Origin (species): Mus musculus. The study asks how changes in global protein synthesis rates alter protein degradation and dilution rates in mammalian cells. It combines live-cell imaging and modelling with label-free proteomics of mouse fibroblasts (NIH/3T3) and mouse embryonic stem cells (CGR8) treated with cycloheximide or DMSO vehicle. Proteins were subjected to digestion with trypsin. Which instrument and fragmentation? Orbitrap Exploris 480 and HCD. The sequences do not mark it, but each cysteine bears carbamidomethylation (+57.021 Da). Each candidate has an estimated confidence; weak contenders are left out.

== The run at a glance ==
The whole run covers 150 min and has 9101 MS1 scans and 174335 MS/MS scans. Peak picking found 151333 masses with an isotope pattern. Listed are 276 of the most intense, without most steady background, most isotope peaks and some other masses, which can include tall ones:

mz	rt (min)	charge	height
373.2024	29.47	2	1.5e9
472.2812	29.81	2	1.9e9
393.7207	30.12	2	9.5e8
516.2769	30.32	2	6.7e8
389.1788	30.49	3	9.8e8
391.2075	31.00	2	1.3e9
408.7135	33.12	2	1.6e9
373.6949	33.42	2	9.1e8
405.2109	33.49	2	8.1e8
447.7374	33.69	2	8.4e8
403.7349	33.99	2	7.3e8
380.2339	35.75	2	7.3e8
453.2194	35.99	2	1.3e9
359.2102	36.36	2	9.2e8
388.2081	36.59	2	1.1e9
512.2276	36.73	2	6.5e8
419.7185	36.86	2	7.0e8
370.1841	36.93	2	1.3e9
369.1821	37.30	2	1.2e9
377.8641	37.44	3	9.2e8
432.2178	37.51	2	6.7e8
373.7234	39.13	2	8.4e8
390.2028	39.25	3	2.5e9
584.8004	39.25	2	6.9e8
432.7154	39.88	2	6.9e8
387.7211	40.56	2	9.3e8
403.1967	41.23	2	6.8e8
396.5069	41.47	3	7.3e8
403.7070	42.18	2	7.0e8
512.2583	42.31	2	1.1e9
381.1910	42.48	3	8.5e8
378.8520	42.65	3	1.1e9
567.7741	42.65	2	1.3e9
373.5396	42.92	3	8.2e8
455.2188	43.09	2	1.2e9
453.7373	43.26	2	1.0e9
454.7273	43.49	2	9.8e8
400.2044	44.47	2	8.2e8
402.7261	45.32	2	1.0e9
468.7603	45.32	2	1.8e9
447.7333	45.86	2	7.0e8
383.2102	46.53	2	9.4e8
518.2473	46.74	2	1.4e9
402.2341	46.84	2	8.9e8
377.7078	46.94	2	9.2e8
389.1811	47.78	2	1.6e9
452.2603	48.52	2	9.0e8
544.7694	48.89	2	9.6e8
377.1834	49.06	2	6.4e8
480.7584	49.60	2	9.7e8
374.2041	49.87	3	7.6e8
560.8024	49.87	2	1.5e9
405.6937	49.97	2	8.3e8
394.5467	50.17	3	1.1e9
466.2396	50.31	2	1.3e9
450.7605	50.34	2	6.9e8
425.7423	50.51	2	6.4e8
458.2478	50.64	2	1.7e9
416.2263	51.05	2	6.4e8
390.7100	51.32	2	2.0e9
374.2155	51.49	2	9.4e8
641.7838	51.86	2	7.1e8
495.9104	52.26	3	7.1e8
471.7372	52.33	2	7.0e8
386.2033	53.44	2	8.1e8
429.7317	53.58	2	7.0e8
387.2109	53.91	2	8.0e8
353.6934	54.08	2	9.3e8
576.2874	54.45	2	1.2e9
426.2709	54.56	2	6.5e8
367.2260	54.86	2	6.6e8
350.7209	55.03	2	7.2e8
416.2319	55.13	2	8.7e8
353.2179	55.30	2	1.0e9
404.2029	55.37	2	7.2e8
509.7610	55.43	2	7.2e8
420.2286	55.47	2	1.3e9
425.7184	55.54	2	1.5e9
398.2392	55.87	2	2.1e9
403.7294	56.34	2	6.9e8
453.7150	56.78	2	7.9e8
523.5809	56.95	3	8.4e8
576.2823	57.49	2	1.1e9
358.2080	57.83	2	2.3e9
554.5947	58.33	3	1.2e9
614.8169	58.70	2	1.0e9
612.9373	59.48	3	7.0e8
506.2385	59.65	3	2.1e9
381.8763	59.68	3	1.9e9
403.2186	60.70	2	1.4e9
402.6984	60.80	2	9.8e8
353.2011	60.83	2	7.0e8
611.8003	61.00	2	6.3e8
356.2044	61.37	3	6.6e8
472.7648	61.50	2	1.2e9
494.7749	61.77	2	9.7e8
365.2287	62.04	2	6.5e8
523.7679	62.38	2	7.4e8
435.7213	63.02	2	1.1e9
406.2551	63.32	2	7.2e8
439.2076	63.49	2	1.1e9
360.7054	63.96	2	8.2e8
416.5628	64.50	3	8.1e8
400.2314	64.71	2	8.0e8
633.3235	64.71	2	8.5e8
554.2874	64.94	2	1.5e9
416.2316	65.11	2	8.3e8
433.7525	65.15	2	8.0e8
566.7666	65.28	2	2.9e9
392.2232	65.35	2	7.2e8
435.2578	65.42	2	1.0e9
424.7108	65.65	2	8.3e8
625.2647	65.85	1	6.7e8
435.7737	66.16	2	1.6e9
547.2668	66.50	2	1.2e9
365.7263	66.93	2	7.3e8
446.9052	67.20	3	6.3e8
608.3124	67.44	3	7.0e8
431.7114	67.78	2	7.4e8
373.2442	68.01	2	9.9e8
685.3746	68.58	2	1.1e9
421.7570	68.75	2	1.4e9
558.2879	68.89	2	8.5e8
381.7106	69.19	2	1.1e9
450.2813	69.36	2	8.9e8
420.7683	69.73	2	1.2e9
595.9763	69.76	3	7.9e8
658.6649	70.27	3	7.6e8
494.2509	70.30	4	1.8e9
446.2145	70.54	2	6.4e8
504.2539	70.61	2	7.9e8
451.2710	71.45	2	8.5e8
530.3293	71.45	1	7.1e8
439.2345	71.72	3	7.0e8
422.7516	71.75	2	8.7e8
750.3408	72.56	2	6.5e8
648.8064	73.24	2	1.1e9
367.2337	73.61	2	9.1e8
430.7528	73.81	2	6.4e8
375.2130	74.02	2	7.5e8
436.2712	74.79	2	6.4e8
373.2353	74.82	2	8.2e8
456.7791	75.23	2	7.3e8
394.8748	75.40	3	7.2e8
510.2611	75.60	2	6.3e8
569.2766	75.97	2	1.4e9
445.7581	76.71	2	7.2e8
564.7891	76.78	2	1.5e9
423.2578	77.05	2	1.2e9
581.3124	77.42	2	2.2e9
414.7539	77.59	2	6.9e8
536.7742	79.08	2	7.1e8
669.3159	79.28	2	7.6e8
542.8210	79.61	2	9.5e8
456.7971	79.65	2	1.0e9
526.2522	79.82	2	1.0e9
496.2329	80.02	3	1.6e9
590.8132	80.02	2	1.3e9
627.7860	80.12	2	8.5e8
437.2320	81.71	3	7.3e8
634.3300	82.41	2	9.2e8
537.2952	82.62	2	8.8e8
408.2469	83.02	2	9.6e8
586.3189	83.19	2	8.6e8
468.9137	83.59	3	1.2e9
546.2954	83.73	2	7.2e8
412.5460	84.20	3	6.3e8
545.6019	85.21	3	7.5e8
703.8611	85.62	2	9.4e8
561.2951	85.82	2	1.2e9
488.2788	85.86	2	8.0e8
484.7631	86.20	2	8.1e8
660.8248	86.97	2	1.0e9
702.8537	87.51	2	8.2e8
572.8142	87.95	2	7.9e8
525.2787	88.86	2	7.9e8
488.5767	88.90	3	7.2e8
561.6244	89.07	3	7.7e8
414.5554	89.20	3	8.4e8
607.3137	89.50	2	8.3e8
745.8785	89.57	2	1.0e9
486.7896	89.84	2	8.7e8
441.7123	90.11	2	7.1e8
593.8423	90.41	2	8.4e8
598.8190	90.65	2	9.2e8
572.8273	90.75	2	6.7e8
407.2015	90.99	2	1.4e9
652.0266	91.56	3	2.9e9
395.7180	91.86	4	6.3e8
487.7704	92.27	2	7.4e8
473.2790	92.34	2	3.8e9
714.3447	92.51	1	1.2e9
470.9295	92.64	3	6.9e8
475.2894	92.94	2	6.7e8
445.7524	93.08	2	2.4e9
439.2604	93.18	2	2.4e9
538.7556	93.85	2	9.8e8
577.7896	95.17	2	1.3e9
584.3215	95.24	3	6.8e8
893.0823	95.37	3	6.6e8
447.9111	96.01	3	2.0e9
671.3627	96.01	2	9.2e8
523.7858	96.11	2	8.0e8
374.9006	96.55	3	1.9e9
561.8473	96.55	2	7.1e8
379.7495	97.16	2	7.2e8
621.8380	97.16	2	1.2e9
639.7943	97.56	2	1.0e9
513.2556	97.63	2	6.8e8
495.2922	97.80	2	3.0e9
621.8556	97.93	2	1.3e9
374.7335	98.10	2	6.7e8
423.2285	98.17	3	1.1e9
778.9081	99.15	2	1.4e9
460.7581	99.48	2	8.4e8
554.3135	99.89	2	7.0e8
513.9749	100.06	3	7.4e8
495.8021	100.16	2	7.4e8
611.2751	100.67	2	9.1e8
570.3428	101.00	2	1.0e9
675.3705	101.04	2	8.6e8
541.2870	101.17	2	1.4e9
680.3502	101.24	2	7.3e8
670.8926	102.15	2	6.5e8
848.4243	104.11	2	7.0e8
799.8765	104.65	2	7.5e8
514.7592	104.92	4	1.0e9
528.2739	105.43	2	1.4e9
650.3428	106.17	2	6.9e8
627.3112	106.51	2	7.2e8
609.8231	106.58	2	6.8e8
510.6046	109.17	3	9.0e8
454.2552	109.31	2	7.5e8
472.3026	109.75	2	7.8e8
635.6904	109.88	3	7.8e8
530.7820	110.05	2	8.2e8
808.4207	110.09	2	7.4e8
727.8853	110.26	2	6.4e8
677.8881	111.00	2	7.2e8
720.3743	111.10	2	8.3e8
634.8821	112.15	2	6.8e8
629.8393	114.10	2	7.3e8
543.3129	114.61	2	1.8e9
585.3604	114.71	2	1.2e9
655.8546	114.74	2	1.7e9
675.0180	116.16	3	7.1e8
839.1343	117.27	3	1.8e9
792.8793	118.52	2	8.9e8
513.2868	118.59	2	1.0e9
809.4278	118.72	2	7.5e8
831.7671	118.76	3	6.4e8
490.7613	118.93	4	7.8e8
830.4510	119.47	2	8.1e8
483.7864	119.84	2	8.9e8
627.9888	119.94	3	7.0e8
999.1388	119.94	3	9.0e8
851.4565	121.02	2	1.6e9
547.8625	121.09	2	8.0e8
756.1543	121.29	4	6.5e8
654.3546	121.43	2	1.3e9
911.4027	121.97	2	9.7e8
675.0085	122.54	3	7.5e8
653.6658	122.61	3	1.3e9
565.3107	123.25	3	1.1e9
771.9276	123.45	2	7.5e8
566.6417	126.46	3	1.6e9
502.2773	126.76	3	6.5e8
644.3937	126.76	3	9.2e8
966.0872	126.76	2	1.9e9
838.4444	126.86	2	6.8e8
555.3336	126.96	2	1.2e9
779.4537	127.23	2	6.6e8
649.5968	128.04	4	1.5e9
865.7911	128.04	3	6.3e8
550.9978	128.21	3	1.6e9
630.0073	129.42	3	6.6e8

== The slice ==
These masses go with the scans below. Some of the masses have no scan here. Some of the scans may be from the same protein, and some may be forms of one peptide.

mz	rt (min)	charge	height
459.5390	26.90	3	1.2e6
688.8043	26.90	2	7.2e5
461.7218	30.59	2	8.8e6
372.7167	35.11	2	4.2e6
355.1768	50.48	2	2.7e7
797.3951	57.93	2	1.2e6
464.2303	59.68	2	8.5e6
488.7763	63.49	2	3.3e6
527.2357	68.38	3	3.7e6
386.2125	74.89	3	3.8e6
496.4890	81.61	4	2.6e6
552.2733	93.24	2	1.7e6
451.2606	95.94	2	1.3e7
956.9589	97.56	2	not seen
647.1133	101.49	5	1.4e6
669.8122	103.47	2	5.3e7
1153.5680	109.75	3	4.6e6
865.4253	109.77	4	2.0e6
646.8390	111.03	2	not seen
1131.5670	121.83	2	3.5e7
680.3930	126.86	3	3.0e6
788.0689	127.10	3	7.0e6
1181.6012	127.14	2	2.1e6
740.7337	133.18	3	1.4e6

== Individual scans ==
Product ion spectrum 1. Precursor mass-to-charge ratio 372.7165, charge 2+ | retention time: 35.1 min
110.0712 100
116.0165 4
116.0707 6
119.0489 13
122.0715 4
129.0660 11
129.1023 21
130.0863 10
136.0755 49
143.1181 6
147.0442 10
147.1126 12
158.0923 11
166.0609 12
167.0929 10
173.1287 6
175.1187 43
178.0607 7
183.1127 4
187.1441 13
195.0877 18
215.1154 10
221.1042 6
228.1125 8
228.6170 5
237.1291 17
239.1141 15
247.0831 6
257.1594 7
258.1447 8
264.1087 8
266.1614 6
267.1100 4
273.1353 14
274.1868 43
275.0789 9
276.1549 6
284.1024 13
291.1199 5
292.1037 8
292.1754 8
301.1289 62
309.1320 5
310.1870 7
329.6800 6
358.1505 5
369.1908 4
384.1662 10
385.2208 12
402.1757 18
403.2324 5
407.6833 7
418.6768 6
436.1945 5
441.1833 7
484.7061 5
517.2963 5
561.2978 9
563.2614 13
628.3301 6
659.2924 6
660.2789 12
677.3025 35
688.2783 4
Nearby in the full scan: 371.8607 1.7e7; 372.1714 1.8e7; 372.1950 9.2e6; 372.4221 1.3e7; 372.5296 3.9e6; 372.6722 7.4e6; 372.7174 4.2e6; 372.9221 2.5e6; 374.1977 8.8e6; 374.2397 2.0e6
Peptide call: unknown

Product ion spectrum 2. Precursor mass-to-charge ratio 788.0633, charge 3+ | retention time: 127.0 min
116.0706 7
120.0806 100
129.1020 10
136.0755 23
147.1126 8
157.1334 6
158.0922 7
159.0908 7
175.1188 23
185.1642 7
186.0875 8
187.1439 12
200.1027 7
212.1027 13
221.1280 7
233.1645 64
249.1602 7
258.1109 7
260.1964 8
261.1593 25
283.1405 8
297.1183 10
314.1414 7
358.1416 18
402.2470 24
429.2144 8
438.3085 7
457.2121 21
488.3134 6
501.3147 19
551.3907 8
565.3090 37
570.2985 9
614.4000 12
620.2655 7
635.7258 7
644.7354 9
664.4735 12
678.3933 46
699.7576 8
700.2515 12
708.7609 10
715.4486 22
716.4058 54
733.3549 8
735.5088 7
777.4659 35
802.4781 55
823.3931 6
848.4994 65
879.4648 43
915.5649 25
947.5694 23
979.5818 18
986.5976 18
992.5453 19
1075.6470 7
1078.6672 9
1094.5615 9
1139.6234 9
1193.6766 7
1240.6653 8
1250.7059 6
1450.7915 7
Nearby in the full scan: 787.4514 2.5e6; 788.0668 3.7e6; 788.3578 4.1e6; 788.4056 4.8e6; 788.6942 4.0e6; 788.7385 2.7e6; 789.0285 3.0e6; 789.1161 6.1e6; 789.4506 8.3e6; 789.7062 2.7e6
Peptide call: FISGSMAGATAQTFIYPMEVLK
Conf.: probable
Runners-up: none close
Protein: Mitochondrial adenyl nucleotide antiporter SLC25A24 (Slc25a24, Q8BMD8)
What each peak is:
- 120.08: immonium F
- 129.10: y1-H2O
- 136.08: immonium Y
- 147.11: y1
- 200.10: internal AGA
- 233.16: a2
- 260.20: y2
- 261.16: b2
- 358.14: internal PME
- 457.21: internal PMEV
- 488.31: y4
- 570.30: internal PMEVL
- 716.41: y6
- 879.46: y7
- 992.55: y8
- 1139.62: y9
- 1240.67: y10

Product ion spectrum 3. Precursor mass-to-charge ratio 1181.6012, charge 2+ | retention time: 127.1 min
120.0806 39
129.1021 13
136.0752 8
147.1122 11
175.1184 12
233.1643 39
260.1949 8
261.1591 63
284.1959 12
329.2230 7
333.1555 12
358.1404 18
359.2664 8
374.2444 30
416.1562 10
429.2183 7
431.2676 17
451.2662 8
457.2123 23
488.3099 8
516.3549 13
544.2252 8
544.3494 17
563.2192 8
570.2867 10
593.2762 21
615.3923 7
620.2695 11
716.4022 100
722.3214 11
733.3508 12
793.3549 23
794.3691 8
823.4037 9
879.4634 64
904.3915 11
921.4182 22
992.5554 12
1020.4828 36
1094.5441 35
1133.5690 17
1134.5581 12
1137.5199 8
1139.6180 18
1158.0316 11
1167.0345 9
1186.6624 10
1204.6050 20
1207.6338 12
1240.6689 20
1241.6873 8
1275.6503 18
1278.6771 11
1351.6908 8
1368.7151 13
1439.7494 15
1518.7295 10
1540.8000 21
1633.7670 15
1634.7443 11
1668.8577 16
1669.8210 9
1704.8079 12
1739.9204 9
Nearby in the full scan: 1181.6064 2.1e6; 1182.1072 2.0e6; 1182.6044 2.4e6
The same neutral mass as scan 2, in a different charge state and at about the same time. The peaks in common include scan 2's y1, y2, y4, y6, y7, y8, y9 and y10.
Peptide call: FISGSMAGATAQTFIYPMEVLK
Conf.: probable
Runners-up: none close
Protein: Mitochondrial adenyl nucleotide antiporter SLC25A24 (Slc25a24, Q8BMD8)
What each peak is:
- 120.08: immonium F
- 129.10: y1-H2O
- 136.08: immonium Y
- 147.11: y1
- 233.16: a2
- 260.19: y2
- 261.16: b2
- 358.14: internal PME
- 359.27: y3
- 457.21: internal PMEV
- 488.31: y4
- 716.40: y6
- 879.46: y7
- 992.56: y8
- 1139.62: y9
- 1240.67: y10
- 1351.69: y11-NH3
- 1368.72: y11
- 1439.75: y12
- 1540.80: y13
- 1668.86: y15
- 1739.92: y16

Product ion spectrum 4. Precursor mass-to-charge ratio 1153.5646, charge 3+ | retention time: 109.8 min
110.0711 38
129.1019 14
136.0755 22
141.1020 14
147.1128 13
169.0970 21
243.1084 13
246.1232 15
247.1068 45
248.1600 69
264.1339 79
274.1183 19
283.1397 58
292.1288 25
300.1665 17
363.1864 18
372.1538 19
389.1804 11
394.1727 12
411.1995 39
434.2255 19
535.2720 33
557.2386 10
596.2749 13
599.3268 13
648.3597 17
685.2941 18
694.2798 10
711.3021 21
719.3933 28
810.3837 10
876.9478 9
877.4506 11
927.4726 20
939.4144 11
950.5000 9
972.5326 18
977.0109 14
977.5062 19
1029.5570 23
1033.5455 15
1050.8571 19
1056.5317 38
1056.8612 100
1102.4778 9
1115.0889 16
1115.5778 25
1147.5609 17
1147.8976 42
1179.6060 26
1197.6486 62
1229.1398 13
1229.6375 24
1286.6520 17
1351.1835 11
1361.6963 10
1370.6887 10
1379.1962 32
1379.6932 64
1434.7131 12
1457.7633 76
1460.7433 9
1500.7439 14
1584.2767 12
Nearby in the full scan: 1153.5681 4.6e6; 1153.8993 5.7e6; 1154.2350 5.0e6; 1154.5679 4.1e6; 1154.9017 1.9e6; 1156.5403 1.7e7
Peptide call: QYPANQGQDVEYLVTGTHPYPAGPGVALTADTK
Conf.: confident
Runners-up: none close
Protein: Pleiotropic regulator 1 (Plrg1, Q922V4)
What each peak is:
- 110.07: immonium H
- 129.10: y1-H2O
- 136.08: immonium Y
- 141.10: internal PA-CO
- 147.11: y1
- 169.10: internal PA
- 243.11: internal NQ
- 248.16: y2
- 264.13: a2
- 274.12: b2-H2O
- 283.14: internal PAN
- 292.13: b2
- 363.19: y3
- 372.15: b3-NH3
- 389.18: b3
- 411.20: internal PANQ
- 434.23: y4
- 535.27: y5
- 557.24: b5-NH3
- 596.27: internal PANQGQ
- 599.33: y13++
- 648.36: y6
- 685.29: b6-NH3
- 719.39: y7
- 876.95: y18++
- 877.45: y18++ M+1
- 927.47: y19++
- 972.53: y10
- 977.01: y20++
- 977.51: y20++ M+1
- 1029.56: y11
- 1033.55: y21++
- 1056.53: y31+++
- 1056.86: y31+++ M+1
- 1115.09: y22++
- 1147.56: parent-H2O+++
- 1147.90: parent-NH3+++
- 1179.61: y23++
- 1197.65: y13
- 1229.14: y24++
- 1229.64: y24++ M+1
- 1286.65: y25++
- 1370.69: y27-NH3++
- 1379.20: y27++
- 1379.69: y27++ M+1
- 1434.71: y28-NH3++
- 1457.76: y15
- 1584.28: y31++

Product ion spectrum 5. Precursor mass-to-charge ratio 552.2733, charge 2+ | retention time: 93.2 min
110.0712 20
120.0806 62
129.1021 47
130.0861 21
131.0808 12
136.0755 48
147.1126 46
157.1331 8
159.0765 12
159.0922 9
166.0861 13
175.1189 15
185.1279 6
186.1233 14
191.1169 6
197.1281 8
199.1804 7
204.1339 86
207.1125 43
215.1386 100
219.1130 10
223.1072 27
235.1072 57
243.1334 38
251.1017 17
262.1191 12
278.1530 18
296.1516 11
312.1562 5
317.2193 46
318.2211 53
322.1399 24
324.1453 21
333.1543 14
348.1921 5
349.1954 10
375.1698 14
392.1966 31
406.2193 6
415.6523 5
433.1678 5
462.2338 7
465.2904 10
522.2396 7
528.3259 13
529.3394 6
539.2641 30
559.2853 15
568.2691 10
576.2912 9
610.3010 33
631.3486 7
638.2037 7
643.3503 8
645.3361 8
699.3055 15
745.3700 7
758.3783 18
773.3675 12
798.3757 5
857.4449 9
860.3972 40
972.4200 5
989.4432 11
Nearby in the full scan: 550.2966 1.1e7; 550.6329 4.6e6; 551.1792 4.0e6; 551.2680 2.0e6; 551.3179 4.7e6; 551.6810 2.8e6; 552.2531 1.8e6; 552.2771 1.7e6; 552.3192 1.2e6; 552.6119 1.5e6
Peptide call: not identified

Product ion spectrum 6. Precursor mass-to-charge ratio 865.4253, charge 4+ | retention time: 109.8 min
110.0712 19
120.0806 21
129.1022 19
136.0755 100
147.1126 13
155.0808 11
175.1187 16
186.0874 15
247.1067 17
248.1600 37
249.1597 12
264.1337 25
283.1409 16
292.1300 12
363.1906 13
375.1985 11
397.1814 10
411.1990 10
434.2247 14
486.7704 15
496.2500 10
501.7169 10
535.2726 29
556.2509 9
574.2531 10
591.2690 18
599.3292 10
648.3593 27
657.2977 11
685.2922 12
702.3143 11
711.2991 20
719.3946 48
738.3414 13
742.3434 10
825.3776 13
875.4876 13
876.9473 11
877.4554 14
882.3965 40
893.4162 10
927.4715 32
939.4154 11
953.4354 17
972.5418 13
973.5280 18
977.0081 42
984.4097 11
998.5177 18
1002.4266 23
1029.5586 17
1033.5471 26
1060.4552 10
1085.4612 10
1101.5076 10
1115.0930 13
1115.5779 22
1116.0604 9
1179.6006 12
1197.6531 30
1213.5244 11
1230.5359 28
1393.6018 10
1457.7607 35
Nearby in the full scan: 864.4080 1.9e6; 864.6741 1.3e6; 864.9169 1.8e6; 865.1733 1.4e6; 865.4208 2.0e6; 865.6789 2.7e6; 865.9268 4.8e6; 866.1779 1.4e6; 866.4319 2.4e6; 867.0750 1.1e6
Same neutral mass as scan 4, at another charge and at about the same time. The peaks in common include scan 4's y13++, y15, y18++, y19++, y20++, y21++, y22++ and y23++.
Peptide call: QYPANQGQDVEYLVTGTHPYPAGPGVALTADTK
Conf.: confident
Runners-up: none close
Protein: Pleiotropic regulator 1 (Plrg1, Q922V4)
What each peak is:
- 110.07: immonium H
- 129.10: y1-H2O
- 136.08: immonium Y
- 147.11: y1
- 155.08: internal GP
- 248.16: y2
- 264.13: a2
- 283.14: internal PAN
- 292.13: b2
- 363.19: y3
- 397.18: internal TGTH
- 411.20: internal PANQ
- 434.22: y4
- 486.77: y10++
- 535.27: y5
- 556.25: b5-H2O
- 574.25: b5
- 599.33: y13++
- 648.36: y6
- 685.29: b6-NH3
- 702.31: b6
- 719.39: y7
- 875.49: y9
- 876.95: y18++
- 877.46: y18++ M+1
- 927.47: y19++
- 972.54: y10
- 977.01: y20++
- 984.41: b9-H2O
- 1002.43: b9
- 1029.56: y11
- 1033.55: y21++
- 1101.51: b10
- 1115.09: y22++
- 1179.60: y23++
- 1197.65: y13
- 1213.52: b11-NH3
- 1230.54: b11
- 1393.60: b12
- 1457.76: y15
Probable co-eluting peptide: ANLEAFTADKDIAITSDKPAAAVGMAGSFTDAER (4+), giving y1 175.12, b2 186.09, y3 375.20, y5 591.27, y6 738.34, y7 825.38, y8 882.40, y9 953.44

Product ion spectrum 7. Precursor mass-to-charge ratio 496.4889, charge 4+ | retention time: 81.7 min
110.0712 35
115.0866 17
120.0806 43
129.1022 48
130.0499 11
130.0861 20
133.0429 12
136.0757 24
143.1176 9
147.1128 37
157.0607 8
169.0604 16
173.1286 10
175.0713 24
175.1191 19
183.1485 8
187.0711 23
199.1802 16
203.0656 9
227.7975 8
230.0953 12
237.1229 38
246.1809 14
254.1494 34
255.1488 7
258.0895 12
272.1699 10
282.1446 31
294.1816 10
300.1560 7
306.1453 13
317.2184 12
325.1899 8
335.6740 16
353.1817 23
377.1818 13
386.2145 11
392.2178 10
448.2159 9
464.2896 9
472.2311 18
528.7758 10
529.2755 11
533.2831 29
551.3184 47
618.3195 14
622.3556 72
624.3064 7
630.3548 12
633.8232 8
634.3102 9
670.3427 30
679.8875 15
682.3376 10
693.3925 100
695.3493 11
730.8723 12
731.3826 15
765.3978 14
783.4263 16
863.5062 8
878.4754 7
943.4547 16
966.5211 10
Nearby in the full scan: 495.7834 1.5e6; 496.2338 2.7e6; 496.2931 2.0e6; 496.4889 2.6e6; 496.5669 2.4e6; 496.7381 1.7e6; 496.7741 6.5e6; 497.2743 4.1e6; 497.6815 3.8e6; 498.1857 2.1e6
Peptide call: TYPCPPHFNHLGSDLAR with an M+1 precursor
Conf.: likely
Runners-up: none close
Protein: DNA-directed RNA polymerase, mitochondrial (Polrmt, Q8BKF1), if the peptide is right
What each peak is:
- 110.07: immonium H
- 120.08: immonium F
- 133.04: immonium C(cam)
- 136.08: immonium Y
- 175.12: y1
- 237.12: a2
- 618.32: y6
- 633.82: y11++
- 682.34: y12++
- 730.87: y13++

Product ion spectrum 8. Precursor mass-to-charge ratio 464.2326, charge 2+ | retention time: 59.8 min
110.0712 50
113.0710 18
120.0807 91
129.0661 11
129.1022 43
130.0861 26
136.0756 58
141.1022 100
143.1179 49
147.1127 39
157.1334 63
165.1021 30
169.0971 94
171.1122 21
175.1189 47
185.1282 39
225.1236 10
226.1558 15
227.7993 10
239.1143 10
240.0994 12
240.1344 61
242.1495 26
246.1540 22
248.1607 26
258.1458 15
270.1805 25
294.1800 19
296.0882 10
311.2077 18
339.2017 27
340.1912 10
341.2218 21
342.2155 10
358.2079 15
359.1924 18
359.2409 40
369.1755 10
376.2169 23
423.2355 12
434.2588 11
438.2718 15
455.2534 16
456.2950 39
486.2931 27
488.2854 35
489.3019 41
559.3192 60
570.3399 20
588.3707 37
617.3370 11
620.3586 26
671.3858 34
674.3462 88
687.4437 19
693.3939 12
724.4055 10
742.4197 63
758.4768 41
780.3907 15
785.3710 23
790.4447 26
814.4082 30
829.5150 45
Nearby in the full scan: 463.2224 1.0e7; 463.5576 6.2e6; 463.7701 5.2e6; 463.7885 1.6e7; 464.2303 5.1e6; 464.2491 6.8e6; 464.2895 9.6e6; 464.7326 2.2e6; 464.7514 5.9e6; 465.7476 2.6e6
Peptide call: FCSVSSIK
Conf.: probable
Runners-up: none close
Protein: DNA-directed RNA polymerase, mitochondrial (Polrmt, Q8BKF1)
What each peak is:
- 120.08: immonium F
- 129.10: y1-H2O
- 130.09: y1-NH3
- 147.11: y1
- 434.26: y4
- 620.36: y6
- 780.39: y7

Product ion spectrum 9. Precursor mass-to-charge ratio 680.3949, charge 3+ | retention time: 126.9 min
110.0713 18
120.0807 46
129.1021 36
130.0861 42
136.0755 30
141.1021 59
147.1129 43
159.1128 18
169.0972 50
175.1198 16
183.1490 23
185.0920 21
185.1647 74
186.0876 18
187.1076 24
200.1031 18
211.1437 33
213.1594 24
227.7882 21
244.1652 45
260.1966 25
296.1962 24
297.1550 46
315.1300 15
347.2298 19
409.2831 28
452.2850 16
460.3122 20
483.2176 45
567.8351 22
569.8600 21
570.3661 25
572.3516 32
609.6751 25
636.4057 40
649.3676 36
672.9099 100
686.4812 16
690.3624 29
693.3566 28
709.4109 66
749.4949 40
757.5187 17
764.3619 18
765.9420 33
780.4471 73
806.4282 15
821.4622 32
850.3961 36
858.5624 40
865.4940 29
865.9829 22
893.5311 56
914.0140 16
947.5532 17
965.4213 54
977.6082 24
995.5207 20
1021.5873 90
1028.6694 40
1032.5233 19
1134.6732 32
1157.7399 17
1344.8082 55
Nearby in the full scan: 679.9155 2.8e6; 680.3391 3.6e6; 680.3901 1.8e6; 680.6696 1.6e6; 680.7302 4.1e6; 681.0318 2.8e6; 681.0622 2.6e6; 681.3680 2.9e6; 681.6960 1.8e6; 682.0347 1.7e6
Peptide call: VLPAQGEPLIQLAHNLGLR
Conf.: confident
Runners-up: none close
Protein: DNA-directed RNA polymerase, mitochondrial (Polrmt, Q8BKF1)
What each peak is:
- 110.07: immonium H
- 175.12: y1
- 185.16: a2
- 213.16: b2
- 297.16: internal PAQ
- 315.13: internal QGE
- 452.29: internal PLIQ
- 483.22: internal PAQGE
- 567.84: y10++
- 572.35: y5
- 609.68: y17+++
- 672.91: y12++
- 709.41: y6
- 765.94: y14++
- 780.45: y7
- 821.46: y15-NH3++
- 865.49: y16++
- 893.53: y8
- 914.01: y17++
- 1021.59: y9
- 1134.67: y10
- 1344.81: y12
Probable co-eluting peptide: LPVVIGGLLDVDCSEDVIK (3+), giving y1 147.11, b2 211.14, y2 260.20, b4 409.28, b7 636.41, y6 690.36, b8 749.49, y7 850.40, y8 965.42, b10 977.61

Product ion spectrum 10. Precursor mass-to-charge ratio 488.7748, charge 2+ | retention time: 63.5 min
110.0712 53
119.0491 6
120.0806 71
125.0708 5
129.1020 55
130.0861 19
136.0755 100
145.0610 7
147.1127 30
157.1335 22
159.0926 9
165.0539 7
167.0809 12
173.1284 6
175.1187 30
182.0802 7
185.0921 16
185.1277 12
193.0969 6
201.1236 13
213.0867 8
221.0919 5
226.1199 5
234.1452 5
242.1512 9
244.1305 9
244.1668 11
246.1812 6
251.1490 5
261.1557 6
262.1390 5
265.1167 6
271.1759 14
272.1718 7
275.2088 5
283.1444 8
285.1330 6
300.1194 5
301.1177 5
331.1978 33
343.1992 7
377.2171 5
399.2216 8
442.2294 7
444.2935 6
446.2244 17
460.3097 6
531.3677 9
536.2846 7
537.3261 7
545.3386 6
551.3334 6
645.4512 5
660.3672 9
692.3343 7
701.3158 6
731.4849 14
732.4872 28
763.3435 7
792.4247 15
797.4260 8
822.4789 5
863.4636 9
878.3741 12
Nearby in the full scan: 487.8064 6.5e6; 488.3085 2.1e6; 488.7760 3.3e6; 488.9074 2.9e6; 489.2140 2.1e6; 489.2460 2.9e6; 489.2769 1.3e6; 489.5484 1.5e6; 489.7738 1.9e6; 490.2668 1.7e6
Peptide call: LAGYLQPSK
Conf.: confident
Runners-up: none close
Protein: DNA-directed RNA polymerase, mitochondrial (Polrmt, Q8BKF1)
What each peak is:
- 129.10: y1-H2O
- 130.09: y1-NH3
- 136.08: immonium Y
- 147.11: y1
- 157.13: a2
- 185.13: b2
- 234.15: y2
- 242.15: b3
- 331.20: y3
- 442.23: y4-NH3
- 792.42: y7
- 863.46: y8

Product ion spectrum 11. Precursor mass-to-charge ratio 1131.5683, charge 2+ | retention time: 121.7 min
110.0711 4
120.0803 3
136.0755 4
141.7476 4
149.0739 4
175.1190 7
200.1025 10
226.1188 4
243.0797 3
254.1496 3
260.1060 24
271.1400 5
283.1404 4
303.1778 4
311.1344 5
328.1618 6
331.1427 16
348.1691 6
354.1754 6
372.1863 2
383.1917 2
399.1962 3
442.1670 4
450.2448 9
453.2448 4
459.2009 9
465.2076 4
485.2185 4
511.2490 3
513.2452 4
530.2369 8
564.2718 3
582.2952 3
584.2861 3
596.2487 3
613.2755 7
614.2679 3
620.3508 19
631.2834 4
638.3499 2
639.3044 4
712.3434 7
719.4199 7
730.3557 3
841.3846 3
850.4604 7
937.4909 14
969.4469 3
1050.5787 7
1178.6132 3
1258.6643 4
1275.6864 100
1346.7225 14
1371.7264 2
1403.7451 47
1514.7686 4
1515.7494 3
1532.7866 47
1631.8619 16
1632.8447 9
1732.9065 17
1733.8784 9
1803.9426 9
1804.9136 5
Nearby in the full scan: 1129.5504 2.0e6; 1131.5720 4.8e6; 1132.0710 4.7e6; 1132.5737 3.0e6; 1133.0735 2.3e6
Peptide call: MQAQATVEGAPQLSMVGLFQR
Conf.: confident
Runners-up: none close
Protein: Mitochondrial adenyl nucleotide antiporter SLC25A24 (Slc25a24, Q8BMD8)
What each peak is:
- 120.08: immonium F
- 175.12: y1
- 200.10: internal QA
- 226.12: internal PQ
- 243.08: b2-NH3
- 260.11: b2
- 271.14: internal AQA
- 303.18: y2
- 328.16: internal QAQ
- 331.14: b3
- 354.18: internal GAPQ
- 372.19: internal AQAT
- 399.20: internal QAQA
- 450.24: y3
- 459.20: b4
- 530.24: b5
- 613.28: b6-H2O
- 620.35: y5
- 631.28: b6
- 638.35: y11++
- 712.34: b7-H2O
- 719.42: y6
- 730.36: b7
- 841.38: b8-H2O
- 850.46: y7
- 937.49: y8
- 969.45: b10-H2O
- 1050.58: y9
- 1258.66: y11-NH3
- 1275.69: y11
- 1346.72: y12
- 1403.75: y13
- 1514.77: y14-H2O
- 1515.75: y14-NH3
- 1532.79: y14
- 1631.86: y15
- 1732.91: y16
- 1803.94: y17

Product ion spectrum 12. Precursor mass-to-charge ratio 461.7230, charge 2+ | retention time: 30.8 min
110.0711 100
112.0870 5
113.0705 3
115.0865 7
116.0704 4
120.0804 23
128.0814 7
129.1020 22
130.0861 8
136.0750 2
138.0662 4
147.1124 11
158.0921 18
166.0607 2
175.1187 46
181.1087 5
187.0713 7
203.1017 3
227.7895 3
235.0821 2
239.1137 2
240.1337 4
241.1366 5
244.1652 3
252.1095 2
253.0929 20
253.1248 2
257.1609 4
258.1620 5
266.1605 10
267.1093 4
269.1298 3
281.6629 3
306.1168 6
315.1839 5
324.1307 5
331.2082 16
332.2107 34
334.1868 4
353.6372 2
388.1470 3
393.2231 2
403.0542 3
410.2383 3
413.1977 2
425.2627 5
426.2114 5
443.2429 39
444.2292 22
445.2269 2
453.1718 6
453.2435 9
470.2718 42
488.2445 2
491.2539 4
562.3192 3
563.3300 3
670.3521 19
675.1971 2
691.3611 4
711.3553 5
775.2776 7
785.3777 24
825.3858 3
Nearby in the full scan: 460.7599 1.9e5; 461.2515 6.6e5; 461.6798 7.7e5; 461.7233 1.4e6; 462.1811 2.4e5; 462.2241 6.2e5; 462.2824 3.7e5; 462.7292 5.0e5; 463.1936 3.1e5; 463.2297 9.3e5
Peptide call: HDAEPPTR
Conf.: confident
Runners-up: none close
Protein: Mitochondrial adenyl nucleotide antiporter SLC25A24 (Slc25a24, Q8BMD8)
What each peak is:
- 110.07: immonium H
- 112.09: immonium R-NH3
- 158.09: y1-NH3
- 175.12: y1
- 187.07: internal DA
- 235.08: b2-H2O
- 253.09: b2
- 306.12: b3-H2O
- 324.13: b3
- 453.17: b4
- 453.24: y4-NH3
- 470.27: y4
- 670.35: y6
- 785.38: y7

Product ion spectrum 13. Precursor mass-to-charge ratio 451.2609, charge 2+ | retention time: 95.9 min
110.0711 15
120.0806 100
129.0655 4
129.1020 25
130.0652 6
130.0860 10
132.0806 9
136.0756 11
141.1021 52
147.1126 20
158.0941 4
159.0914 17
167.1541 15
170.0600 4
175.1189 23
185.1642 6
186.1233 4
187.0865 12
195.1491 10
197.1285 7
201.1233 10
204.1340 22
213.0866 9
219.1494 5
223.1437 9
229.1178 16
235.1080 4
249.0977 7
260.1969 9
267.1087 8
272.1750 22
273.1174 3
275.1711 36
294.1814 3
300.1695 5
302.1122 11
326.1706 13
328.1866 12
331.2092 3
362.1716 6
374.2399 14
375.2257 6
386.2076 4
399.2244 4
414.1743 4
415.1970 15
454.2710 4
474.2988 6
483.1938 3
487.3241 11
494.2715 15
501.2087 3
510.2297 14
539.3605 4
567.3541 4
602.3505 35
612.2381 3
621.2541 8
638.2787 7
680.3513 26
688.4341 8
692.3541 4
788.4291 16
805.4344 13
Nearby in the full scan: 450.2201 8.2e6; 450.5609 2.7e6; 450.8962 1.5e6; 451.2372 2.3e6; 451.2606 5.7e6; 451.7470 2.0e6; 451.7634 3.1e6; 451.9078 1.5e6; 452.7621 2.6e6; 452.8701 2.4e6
Peptide call: LWDLVAGK
Conf.: confident
Runners-up: none close
Protein: Pleiotropic regulator 1 (Plrg1, Q922V4)
What each peak is:
- 129.10: y1-H2O
- 130.09: y1-NH3
- 147.11: y1
- 159.09: immonium W
- 186.12: y2-H2O
- 204.13: y2
- 272.18: a2
- 275.17: y3
- 300.17: b2
- 328.19: internal DLV
- 374.24: y4
- 386.21: y7-NH3++
- 399.22: internal DLVA
- 415.20: b3
- 487.32: y5
- 602.35: y6
- 788.43: y7

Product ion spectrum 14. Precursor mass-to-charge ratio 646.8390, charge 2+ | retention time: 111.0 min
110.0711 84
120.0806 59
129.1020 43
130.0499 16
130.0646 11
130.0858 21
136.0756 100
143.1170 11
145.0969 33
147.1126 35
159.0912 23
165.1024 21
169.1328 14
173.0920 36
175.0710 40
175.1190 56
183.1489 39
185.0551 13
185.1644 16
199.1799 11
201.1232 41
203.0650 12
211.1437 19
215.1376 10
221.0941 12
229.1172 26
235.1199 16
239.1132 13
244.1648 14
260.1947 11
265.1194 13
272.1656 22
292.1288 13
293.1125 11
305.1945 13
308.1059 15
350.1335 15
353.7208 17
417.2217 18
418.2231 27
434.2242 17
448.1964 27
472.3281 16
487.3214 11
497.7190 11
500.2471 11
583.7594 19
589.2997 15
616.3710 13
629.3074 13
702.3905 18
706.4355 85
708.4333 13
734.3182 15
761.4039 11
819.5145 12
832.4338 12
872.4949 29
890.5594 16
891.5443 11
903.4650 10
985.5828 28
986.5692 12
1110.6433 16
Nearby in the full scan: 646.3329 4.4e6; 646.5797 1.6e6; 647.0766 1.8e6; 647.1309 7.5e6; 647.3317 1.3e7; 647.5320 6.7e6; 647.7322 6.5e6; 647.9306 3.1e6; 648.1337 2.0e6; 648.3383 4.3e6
Peptide call: FCLGLLSNVNR
Conf.: likely
Runners-up: none close
Protein: Mothers against decapentaplegic homolog 3 (Smad3, Q8BUN5) (or a close relative), if the peptide is right
What each peak is:
- 120.08: immonium F
- 175.12: y1
- 308.11: b2
- 589.30: y5
- 702.39: y6
- 872.49: y8
- 985.58: y9

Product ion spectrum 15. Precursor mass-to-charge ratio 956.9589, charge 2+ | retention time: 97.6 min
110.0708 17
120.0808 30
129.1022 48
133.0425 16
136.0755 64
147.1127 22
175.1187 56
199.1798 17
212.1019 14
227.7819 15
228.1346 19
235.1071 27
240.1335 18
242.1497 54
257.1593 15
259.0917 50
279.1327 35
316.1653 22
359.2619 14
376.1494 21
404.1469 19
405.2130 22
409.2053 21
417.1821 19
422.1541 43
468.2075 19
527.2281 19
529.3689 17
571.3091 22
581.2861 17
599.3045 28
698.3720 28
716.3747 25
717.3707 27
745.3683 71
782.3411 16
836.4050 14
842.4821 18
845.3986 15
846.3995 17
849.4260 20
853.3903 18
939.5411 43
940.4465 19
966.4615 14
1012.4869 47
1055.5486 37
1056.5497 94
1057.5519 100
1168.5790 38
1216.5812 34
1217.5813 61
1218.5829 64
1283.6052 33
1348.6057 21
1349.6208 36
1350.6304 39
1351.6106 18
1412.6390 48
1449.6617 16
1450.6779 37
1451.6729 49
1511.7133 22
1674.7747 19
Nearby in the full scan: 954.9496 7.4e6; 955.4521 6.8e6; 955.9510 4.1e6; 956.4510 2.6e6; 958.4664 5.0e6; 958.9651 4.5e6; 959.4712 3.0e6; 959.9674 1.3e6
Peptide call: EEYILNNAIASCQKPY
Conf.: probable
Runners-up: none close
Protein: 3-hydroxyisobutyryl-CoA hydrolase, mitochondrial (Hibch, Q8QZS1)
What each peak is:
- 133.04: immonium C(cam)
- 136.08: immonium Y
- 259.09: b2
- 279.13: y2
- 404.15: b3-H2O
- 422.15: b3
- 782.34: y6
- 853.39: y7
- 966.46: y8
- 1218.58: b11

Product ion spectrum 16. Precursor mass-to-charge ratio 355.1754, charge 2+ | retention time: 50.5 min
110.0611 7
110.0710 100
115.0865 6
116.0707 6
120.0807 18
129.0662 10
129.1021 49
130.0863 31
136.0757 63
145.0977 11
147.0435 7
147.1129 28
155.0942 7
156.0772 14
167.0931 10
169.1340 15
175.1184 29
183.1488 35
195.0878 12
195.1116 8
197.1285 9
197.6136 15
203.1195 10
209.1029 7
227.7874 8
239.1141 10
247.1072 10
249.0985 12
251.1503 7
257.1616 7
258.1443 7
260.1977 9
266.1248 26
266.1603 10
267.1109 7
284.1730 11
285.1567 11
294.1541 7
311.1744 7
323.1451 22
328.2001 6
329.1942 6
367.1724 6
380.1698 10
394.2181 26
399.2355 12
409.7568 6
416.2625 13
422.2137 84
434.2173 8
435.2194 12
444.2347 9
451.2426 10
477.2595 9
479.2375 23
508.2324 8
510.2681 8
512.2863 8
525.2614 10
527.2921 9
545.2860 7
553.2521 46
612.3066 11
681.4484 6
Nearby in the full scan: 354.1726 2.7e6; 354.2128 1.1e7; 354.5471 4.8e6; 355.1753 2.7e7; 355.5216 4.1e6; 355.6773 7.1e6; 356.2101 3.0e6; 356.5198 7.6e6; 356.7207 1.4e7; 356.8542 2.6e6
Peptide call: unknown

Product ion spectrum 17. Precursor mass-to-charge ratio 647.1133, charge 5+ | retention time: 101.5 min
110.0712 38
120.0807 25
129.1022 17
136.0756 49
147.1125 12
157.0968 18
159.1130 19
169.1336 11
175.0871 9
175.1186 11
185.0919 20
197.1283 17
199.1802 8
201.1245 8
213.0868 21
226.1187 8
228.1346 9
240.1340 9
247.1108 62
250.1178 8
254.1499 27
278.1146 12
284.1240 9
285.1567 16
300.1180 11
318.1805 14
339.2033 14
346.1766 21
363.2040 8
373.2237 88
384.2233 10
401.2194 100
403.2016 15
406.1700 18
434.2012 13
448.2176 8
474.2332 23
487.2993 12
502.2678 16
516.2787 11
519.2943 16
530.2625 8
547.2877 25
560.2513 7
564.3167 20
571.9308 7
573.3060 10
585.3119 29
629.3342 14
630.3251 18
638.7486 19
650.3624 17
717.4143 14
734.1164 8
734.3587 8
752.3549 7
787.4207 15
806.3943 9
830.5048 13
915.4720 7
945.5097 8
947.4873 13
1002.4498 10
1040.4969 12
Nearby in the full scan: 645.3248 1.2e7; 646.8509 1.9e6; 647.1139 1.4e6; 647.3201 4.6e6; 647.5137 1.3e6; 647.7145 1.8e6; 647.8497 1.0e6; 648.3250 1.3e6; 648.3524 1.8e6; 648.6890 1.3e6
Peptide call: SPDPAAYISHLPVHQDGSCNGLQHYAALGR
Conf.: probable
Runners-up: none close
Protein: DNA-directed RNA polymerase, mitochondrial (Polrmt, Q8BKF1)
What each peak is:
- 110.07: immonium H
- 136.08: immonium Y
- 157.10: a2
- 175.12: y1
- 185.09: b2
- 240.13: internal PAA
- 284.12: internal DPA
- 285.16: internal NGL
- 300.12: b3
- 487.30: y5
- 516.28: internal PAAYI
- 650.36: y6
- 752.35: y14++
- 787.42: y7
- 806.39: y22+++
- 915.47: y8
- 1040.50: y19++

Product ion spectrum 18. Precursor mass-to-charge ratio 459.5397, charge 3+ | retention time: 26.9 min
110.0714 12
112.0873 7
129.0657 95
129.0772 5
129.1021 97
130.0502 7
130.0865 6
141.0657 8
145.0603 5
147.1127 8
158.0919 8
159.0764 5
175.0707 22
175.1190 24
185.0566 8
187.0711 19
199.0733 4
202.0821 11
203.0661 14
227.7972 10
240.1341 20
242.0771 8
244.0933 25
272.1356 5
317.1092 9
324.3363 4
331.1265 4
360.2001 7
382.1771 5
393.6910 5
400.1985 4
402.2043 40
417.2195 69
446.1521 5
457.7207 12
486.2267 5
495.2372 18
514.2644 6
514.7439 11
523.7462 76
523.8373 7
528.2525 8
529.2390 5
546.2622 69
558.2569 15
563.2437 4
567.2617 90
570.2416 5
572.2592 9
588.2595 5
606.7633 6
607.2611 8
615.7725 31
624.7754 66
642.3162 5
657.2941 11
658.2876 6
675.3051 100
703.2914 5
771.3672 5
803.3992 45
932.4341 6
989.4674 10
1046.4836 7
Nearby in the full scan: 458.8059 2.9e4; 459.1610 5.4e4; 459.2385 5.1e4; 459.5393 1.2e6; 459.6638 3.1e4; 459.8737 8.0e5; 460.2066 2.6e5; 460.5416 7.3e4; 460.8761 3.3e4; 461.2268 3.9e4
Peptide call: GADSGGEKEEGANR
Conf.: confident
Runners-up: none close
Protein: Protein PBDC1 (Pbdc1, Q9D0B6)
What each peak is:
- 112.09: immonium R-NH3
- 129.07: b2
- 145.06: internal SG
- 158.09: y1-NH3
- 159.08: internal AD-CO
- 175.07: internal DS-CO
- 175.12: y1
- 185.06: internal DS-H2O
- 187.07: internal AD
- 202.08: internal SGG
- 203.07: internal DS
- 244.09: b3
- 272.14: y2-NH3
- 317.11: internal DSGG
- 331.13: b4
- 360.20: y3
- 393.69: y7-NH3++
- 402.20: y7++
- 417.22: y4
- 457.72: y8-H2O++
- 486.23: y9-H2O++
- 495.24: y9++
- 514.74: y10-H2O++
- 523.75: y10++
- 528.25: y5-H2O
- 529.24: y5-NH3
- 546.26: y5
- 558.26: y11-H2O++
- 567.26: y11++
- 615.77: y12-H2O++
- 624.78: y12++
- 657.29: y6-H2O
- 675.31: y6
- 803.40: y7
- 932.43: y8
- 989.47: y9
- 1046.48: y10

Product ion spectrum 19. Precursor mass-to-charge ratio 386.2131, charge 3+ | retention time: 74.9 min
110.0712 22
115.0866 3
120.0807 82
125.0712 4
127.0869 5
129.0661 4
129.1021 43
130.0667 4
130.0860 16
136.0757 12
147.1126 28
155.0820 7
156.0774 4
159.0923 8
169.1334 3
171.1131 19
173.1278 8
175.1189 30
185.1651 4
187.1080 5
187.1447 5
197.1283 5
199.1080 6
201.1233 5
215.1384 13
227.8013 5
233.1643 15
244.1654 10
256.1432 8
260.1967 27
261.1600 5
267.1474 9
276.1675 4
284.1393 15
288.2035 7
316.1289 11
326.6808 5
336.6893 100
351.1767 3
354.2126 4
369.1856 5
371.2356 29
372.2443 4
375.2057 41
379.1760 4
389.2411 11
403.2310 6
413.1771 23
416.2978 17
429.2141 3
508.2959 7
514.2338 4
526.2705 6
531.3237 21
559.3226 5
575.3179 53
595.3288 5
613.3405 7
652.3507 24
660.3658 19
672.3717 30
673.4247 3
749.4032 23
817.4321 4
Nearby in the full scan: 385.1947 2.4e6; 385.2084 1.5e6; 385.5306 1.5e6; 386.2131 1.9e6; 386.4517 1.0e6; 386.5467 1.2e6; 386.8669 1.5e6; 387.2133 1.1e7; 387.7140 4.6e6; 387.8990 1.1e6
Peptide call: IFFPGSHPVR
Conf.: confident
Runners-up: none close
Protein: Histone-lysine N-methyltransferase SMYD3 (Smyd3, Q9CWR2)
What each peak is:
- 110.07: immonium H
- 120.08: immonium F
- 175.12: y1
- 233.16: a2
- 261.16: b2
- 326.68: y6++
- 354.21: y3-NH3
- 371.24: y3
- 375.21: y7++
- 508.30: y4
- 595.33: y5
- 652.35: y6
- 749.40: y7

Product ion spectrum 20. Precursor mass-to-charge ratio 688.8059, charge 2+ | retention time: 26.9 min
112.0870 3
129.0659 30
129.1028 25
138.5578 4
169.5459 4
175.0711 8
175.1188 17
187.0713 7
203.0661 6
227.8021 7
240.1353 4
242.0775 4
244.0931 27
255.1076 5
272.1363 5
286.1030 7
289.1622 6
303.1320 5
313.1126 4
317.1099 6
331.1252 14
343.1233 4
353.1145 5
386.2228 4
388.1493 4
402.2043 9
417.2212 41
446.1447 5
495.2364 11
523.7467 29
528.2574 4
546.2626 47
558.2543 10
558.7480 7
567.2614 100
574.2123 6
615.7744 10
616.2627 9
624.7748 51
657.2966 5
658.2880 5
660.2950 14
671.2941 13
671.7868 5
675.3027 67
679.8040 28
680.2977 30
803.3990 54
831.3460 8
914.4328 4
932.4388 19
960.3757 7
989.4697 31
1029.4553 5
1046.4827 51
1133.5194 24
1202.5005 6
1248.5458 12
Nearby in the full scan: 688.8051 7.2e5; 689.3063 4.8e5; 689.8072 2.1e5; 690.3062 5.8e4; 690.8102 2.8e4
The same neutral mass as scan 18, at another charge and at about the same time. The peaks in common include scan 18's y7++, y8, y9, y9++, y10, y10++, y11++ and y12++.
Peptide call: GADSGGEKEEGANR
Conf.: confident
Runners-up: none close
Protein: Protein PBDC1 (Pbdc1, Q9D0B6)
What each peak is:
- 112.09: immonium R-NH3
- 129.07: b2
- 175.07: internal DS-CO
- 175.12: y1
- 187.07: internal AD
- 203.07: internal DS
- 244.09: b3
- 272.14: y2-NH3
- 289.16: y2
- 303.13: a4
- 313.11: b4-H2O
- 317.11: internal DSGG
- 331.13: b4
- 388.15: b5
- 402.20: y7++
- 417.22: y4
- 495.24: y9++
- 523.75: y10++
- 528.26: y5-H2O
- 546.26: y5
- 558.25: y11-H2O++
- 558.75: y11-NH3++
- 567.26: y11++
- 574.21: b7
- 615.77: y12-H2O++
- 616.26: y12-NH3++
- 624.77: y12++
- 657.30: y6-H2O
- 660.30: y13++
- 675.30: y6
- 679.80: parent-H2O++
- 680.30: parent-NH3++
- 803.40: y7
- 831.35: b9
- 914.43: y8-H2O
- 932.44: y8
- 989.47: y9
- 1029.46: y10-NH3
- 1046.48: y10
- 1133.52: y11
- 1202.50: b13
- 1248.55: y12

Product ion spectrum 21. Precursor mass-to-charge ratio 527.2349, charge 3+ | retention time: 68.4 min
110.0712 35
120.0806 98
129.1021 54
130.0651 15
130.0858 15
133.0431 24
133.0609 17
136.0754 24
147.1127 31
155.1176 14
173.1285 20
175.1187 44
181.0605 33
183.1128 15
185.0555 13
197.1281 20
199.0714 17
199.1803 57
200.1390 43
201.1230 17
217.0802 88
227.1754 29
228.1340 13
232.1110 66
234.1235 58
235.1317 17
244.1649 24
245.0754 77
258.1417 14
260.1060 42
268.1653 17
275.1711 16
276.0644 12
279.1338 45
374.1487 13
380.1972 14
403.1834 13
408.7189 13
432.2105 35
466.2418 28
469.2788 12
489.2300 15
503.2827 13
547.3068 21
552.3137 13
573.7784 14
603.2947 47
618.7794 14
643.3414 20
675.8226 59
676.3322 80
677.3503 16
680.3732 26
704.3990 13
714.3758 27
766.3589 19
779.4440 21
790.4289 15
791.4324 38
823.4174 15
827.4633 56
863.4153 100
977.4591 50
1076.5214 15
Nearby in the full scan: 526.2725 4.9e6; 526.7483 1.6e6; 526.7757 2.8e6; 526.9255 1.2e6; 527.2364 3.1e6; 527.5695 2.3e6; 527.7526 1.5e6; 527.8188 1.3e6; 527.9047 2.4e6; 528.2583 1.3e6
Peptide call: DEVCVNPYHYQR
Conf.: confident
Runners-up: none close
Protein: Mothers against decapentaplegic homolog 3 (Smad3, Q8BUN5) (or a close relative)
What each peak is:
- 110.07: immonium H
- 133.04: immonium C(cam)
- 136.08: immonium Y
- 175.12: y1
- 217.08: a2
- 245.08: b2
- 374.15: internal CVN
- 432.21: y6++
- 466.24: y3
- 489.23: y7++
- 603.29: y4
- 618.78: y9++
- 766.36: y5
- 863.42: y6
- 977.46: y7
- 1076.52: y8

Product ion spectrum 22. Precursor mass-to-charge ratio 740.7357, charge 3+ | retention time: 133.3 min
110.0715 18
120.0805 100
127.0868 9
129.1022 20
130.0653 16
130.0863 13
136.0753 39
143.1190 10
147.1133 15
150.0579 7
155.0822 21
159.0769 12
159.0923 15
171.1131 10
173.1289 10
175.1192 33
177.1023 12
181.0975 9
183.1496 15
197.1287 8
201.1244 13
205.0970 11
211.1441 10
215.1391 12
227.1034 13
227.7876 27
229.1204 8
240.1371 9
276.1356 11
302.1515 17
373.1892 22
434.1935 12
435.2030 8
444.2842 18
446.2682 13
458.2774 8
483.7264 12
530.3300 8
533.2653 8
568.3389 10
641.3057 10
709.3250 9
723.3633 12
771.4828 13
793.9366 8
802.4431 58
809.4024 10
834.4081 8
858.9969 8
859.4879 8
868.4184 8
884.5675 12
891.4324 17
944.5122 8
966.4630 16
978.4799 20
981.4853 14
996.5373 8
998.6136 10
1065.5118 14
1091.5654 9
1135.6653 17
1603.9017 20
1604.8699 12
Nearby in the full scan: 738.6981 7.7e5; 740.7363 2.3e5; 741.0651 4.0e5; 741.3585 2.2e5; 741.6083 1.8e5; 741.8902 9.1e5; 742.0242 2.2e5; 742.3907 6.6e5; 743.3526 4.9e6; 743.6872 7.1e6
Peptide call: MPGFALPELEHNLQLLIER
Conf.: confident
Runners-up: none close
Protein: Tuftelin-interacting protein 11 (Tfip11, Q9ERA6)
What each peak is:
- 110.07: immonium H
- 120.08: immonium F
- 175.12: y1
- 276.14: internal GFA
- 302.15: internal PGF
- 373.19: internal PGFA
- 530.33: y4
- 568.34: y9++
- 771.48: y6
- 793.94: y13-NH3++
- 802.44: y13++
- 859.00: y14++
- 884.57: y7
- 996.54: y17++
- 998.61: y8
- 1135.67: y9
- 1603.90: y13

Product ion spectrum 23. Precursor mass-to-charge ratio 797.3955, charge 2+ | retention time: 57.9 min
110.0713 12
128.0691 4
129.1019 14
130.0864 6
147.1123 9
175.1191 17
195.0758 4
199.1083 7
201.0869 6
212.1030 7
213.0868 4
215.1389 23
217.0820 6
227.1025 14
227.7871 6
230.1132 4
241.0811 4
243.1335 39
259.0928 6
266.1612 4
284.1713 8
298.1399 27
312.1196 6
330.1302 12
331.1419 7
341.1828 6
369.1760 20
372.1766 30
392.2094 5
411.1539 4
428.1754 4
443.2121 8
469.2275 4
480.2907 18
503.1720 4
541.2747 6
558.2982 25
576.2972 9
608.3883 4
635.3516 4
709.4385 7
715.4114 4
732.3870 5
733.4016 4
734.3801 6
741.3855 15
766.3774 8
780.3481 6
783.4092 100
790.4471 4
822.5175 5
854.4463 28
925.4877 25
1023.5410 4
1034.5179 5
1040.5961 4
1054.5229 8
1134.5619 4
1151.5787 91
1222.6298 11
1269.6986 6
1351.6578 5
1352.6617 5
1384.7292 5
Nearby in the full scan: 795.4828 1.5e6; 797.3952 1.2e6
Peptide call: IEEAPEAAPQPSQAR
Conf.: confident
Runners-up: none close
Protein: SWI/SNF-related matrix-associated actin-dependent regulator of chromatin subfamily A containing DEAD/H box 1 (Smarcad1, Q04692)
What each peak is:
- 175.12: y1
- 199.11: internal PE-CO
- 201.09: internal EA
- 215.14: a2
- 227.10: internal PE
- 241.08: internal EE-H2O
- 243.13: b2
- 259.09: internal EE
- 298.14: internal EAP
- 312.12: internal EEA-H2O
- 330.13: internal EEA
- 369.18: internal APEA
- 372.18: b3
- 392.21: y7++
- 443.21: b4
- 541.27: y5-NH3
- 558.30: y5
- 576.30: y11++
- 766.38: y7-NH3
- 783.41: y7
- 854.45: y8
- 925.49: y9
- 1054.52: y10
- 1134.56: y11-NH3
- 1151.58: y11
- 1222.63: y12
- 1351.66: y13
- 1352.66: y13 M+1

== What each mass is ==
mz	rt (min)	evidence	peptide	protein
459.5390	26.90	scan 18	GADSGGEKEEGANR	Pbdc1
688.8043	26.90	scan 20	GADSGGEKEEGANR	Pbdc1
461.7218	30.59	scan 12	HDAEPPTR	Slc25a24
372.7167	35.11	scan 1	no label	-
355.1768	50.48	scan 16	no label	-
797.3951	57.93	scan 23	IEEAPEAAPQPSQAR	Smarcad1
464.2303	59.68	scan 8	FCSVSSIK	Polrmt
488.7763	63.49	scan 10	LAGYLQPSK	Polrmt
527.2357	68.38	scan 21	DEVCVNPYHYQR	Smad3 (or a close relative)
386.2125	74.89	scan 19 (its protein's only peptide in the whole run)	IFFPGSHPVR	Smyd3 (rests on one peptide)
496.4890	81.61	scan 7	TYPCPPHFNHLGSDLAR with an M+1 precursor (uncertain)	Polrmt, if the peptide is right
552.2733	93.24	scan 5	no label	-
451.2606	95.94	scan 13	LWDLVAGK	Plrg1
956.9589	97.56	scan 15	EEYILNNAIASCQKPY	Hibch
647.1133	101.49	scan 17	SPDPAAYISHLPVHQDGSCNGLQHYAALGR	Polrmt
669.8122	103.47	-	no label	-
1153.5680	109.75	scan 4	QYPANQGQDVEYLVTGTHPYPAGPGVALTADTK	Plrg1
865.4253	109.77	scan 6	QYPANQGQDVEYLVTGTHPYPAGPGVALTADTK	Plrg1
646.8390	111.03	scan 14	FCLGLLSNVNR (uncertain)	Smad3 (or a close relative), if the peptide is right
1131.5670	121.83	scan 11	MQAQATVEGAPQLSMVGLFQR	Slc25a24
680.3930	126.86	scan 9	VLPAQGEPLIQLAHNLGLR	Polrmt
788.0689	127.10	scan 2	FISGSMAGATAQTFIYPMEVLK	Slc25a24
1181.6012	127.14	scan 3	FISGSMAGATAQTFIYPMEVLK	Slc25a24
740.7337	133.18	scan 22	MPGFALPELEHNLQLLIER	Tfip11

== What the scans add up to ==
- Scans 2, 3, 11 and 12: 3 peptides of Mitochondrial adenyl nucleotide antiporter SLC25A24 (Slc25a24, Q8BMD8). These scans cover residues 16-23, 290-311 and 411-431 of its 475 residues.
- Scans 4, 6 and 13: 2 peptides of Pleiotropic regulator 1 (Plrg1, Q922V4). These scans cover residues 81-113 and 355-362 of its 513 residues.
- Scans 8, 9, 10 and 17: 4 peptides of DNA-directed RNA polymerase, mitochondrial (Polrmt, Q8BKF1). These scans cover residues 140-148, 461-479, 878-907 and 1161-1168 of its 1207 residues. Scan 7 may belong here too.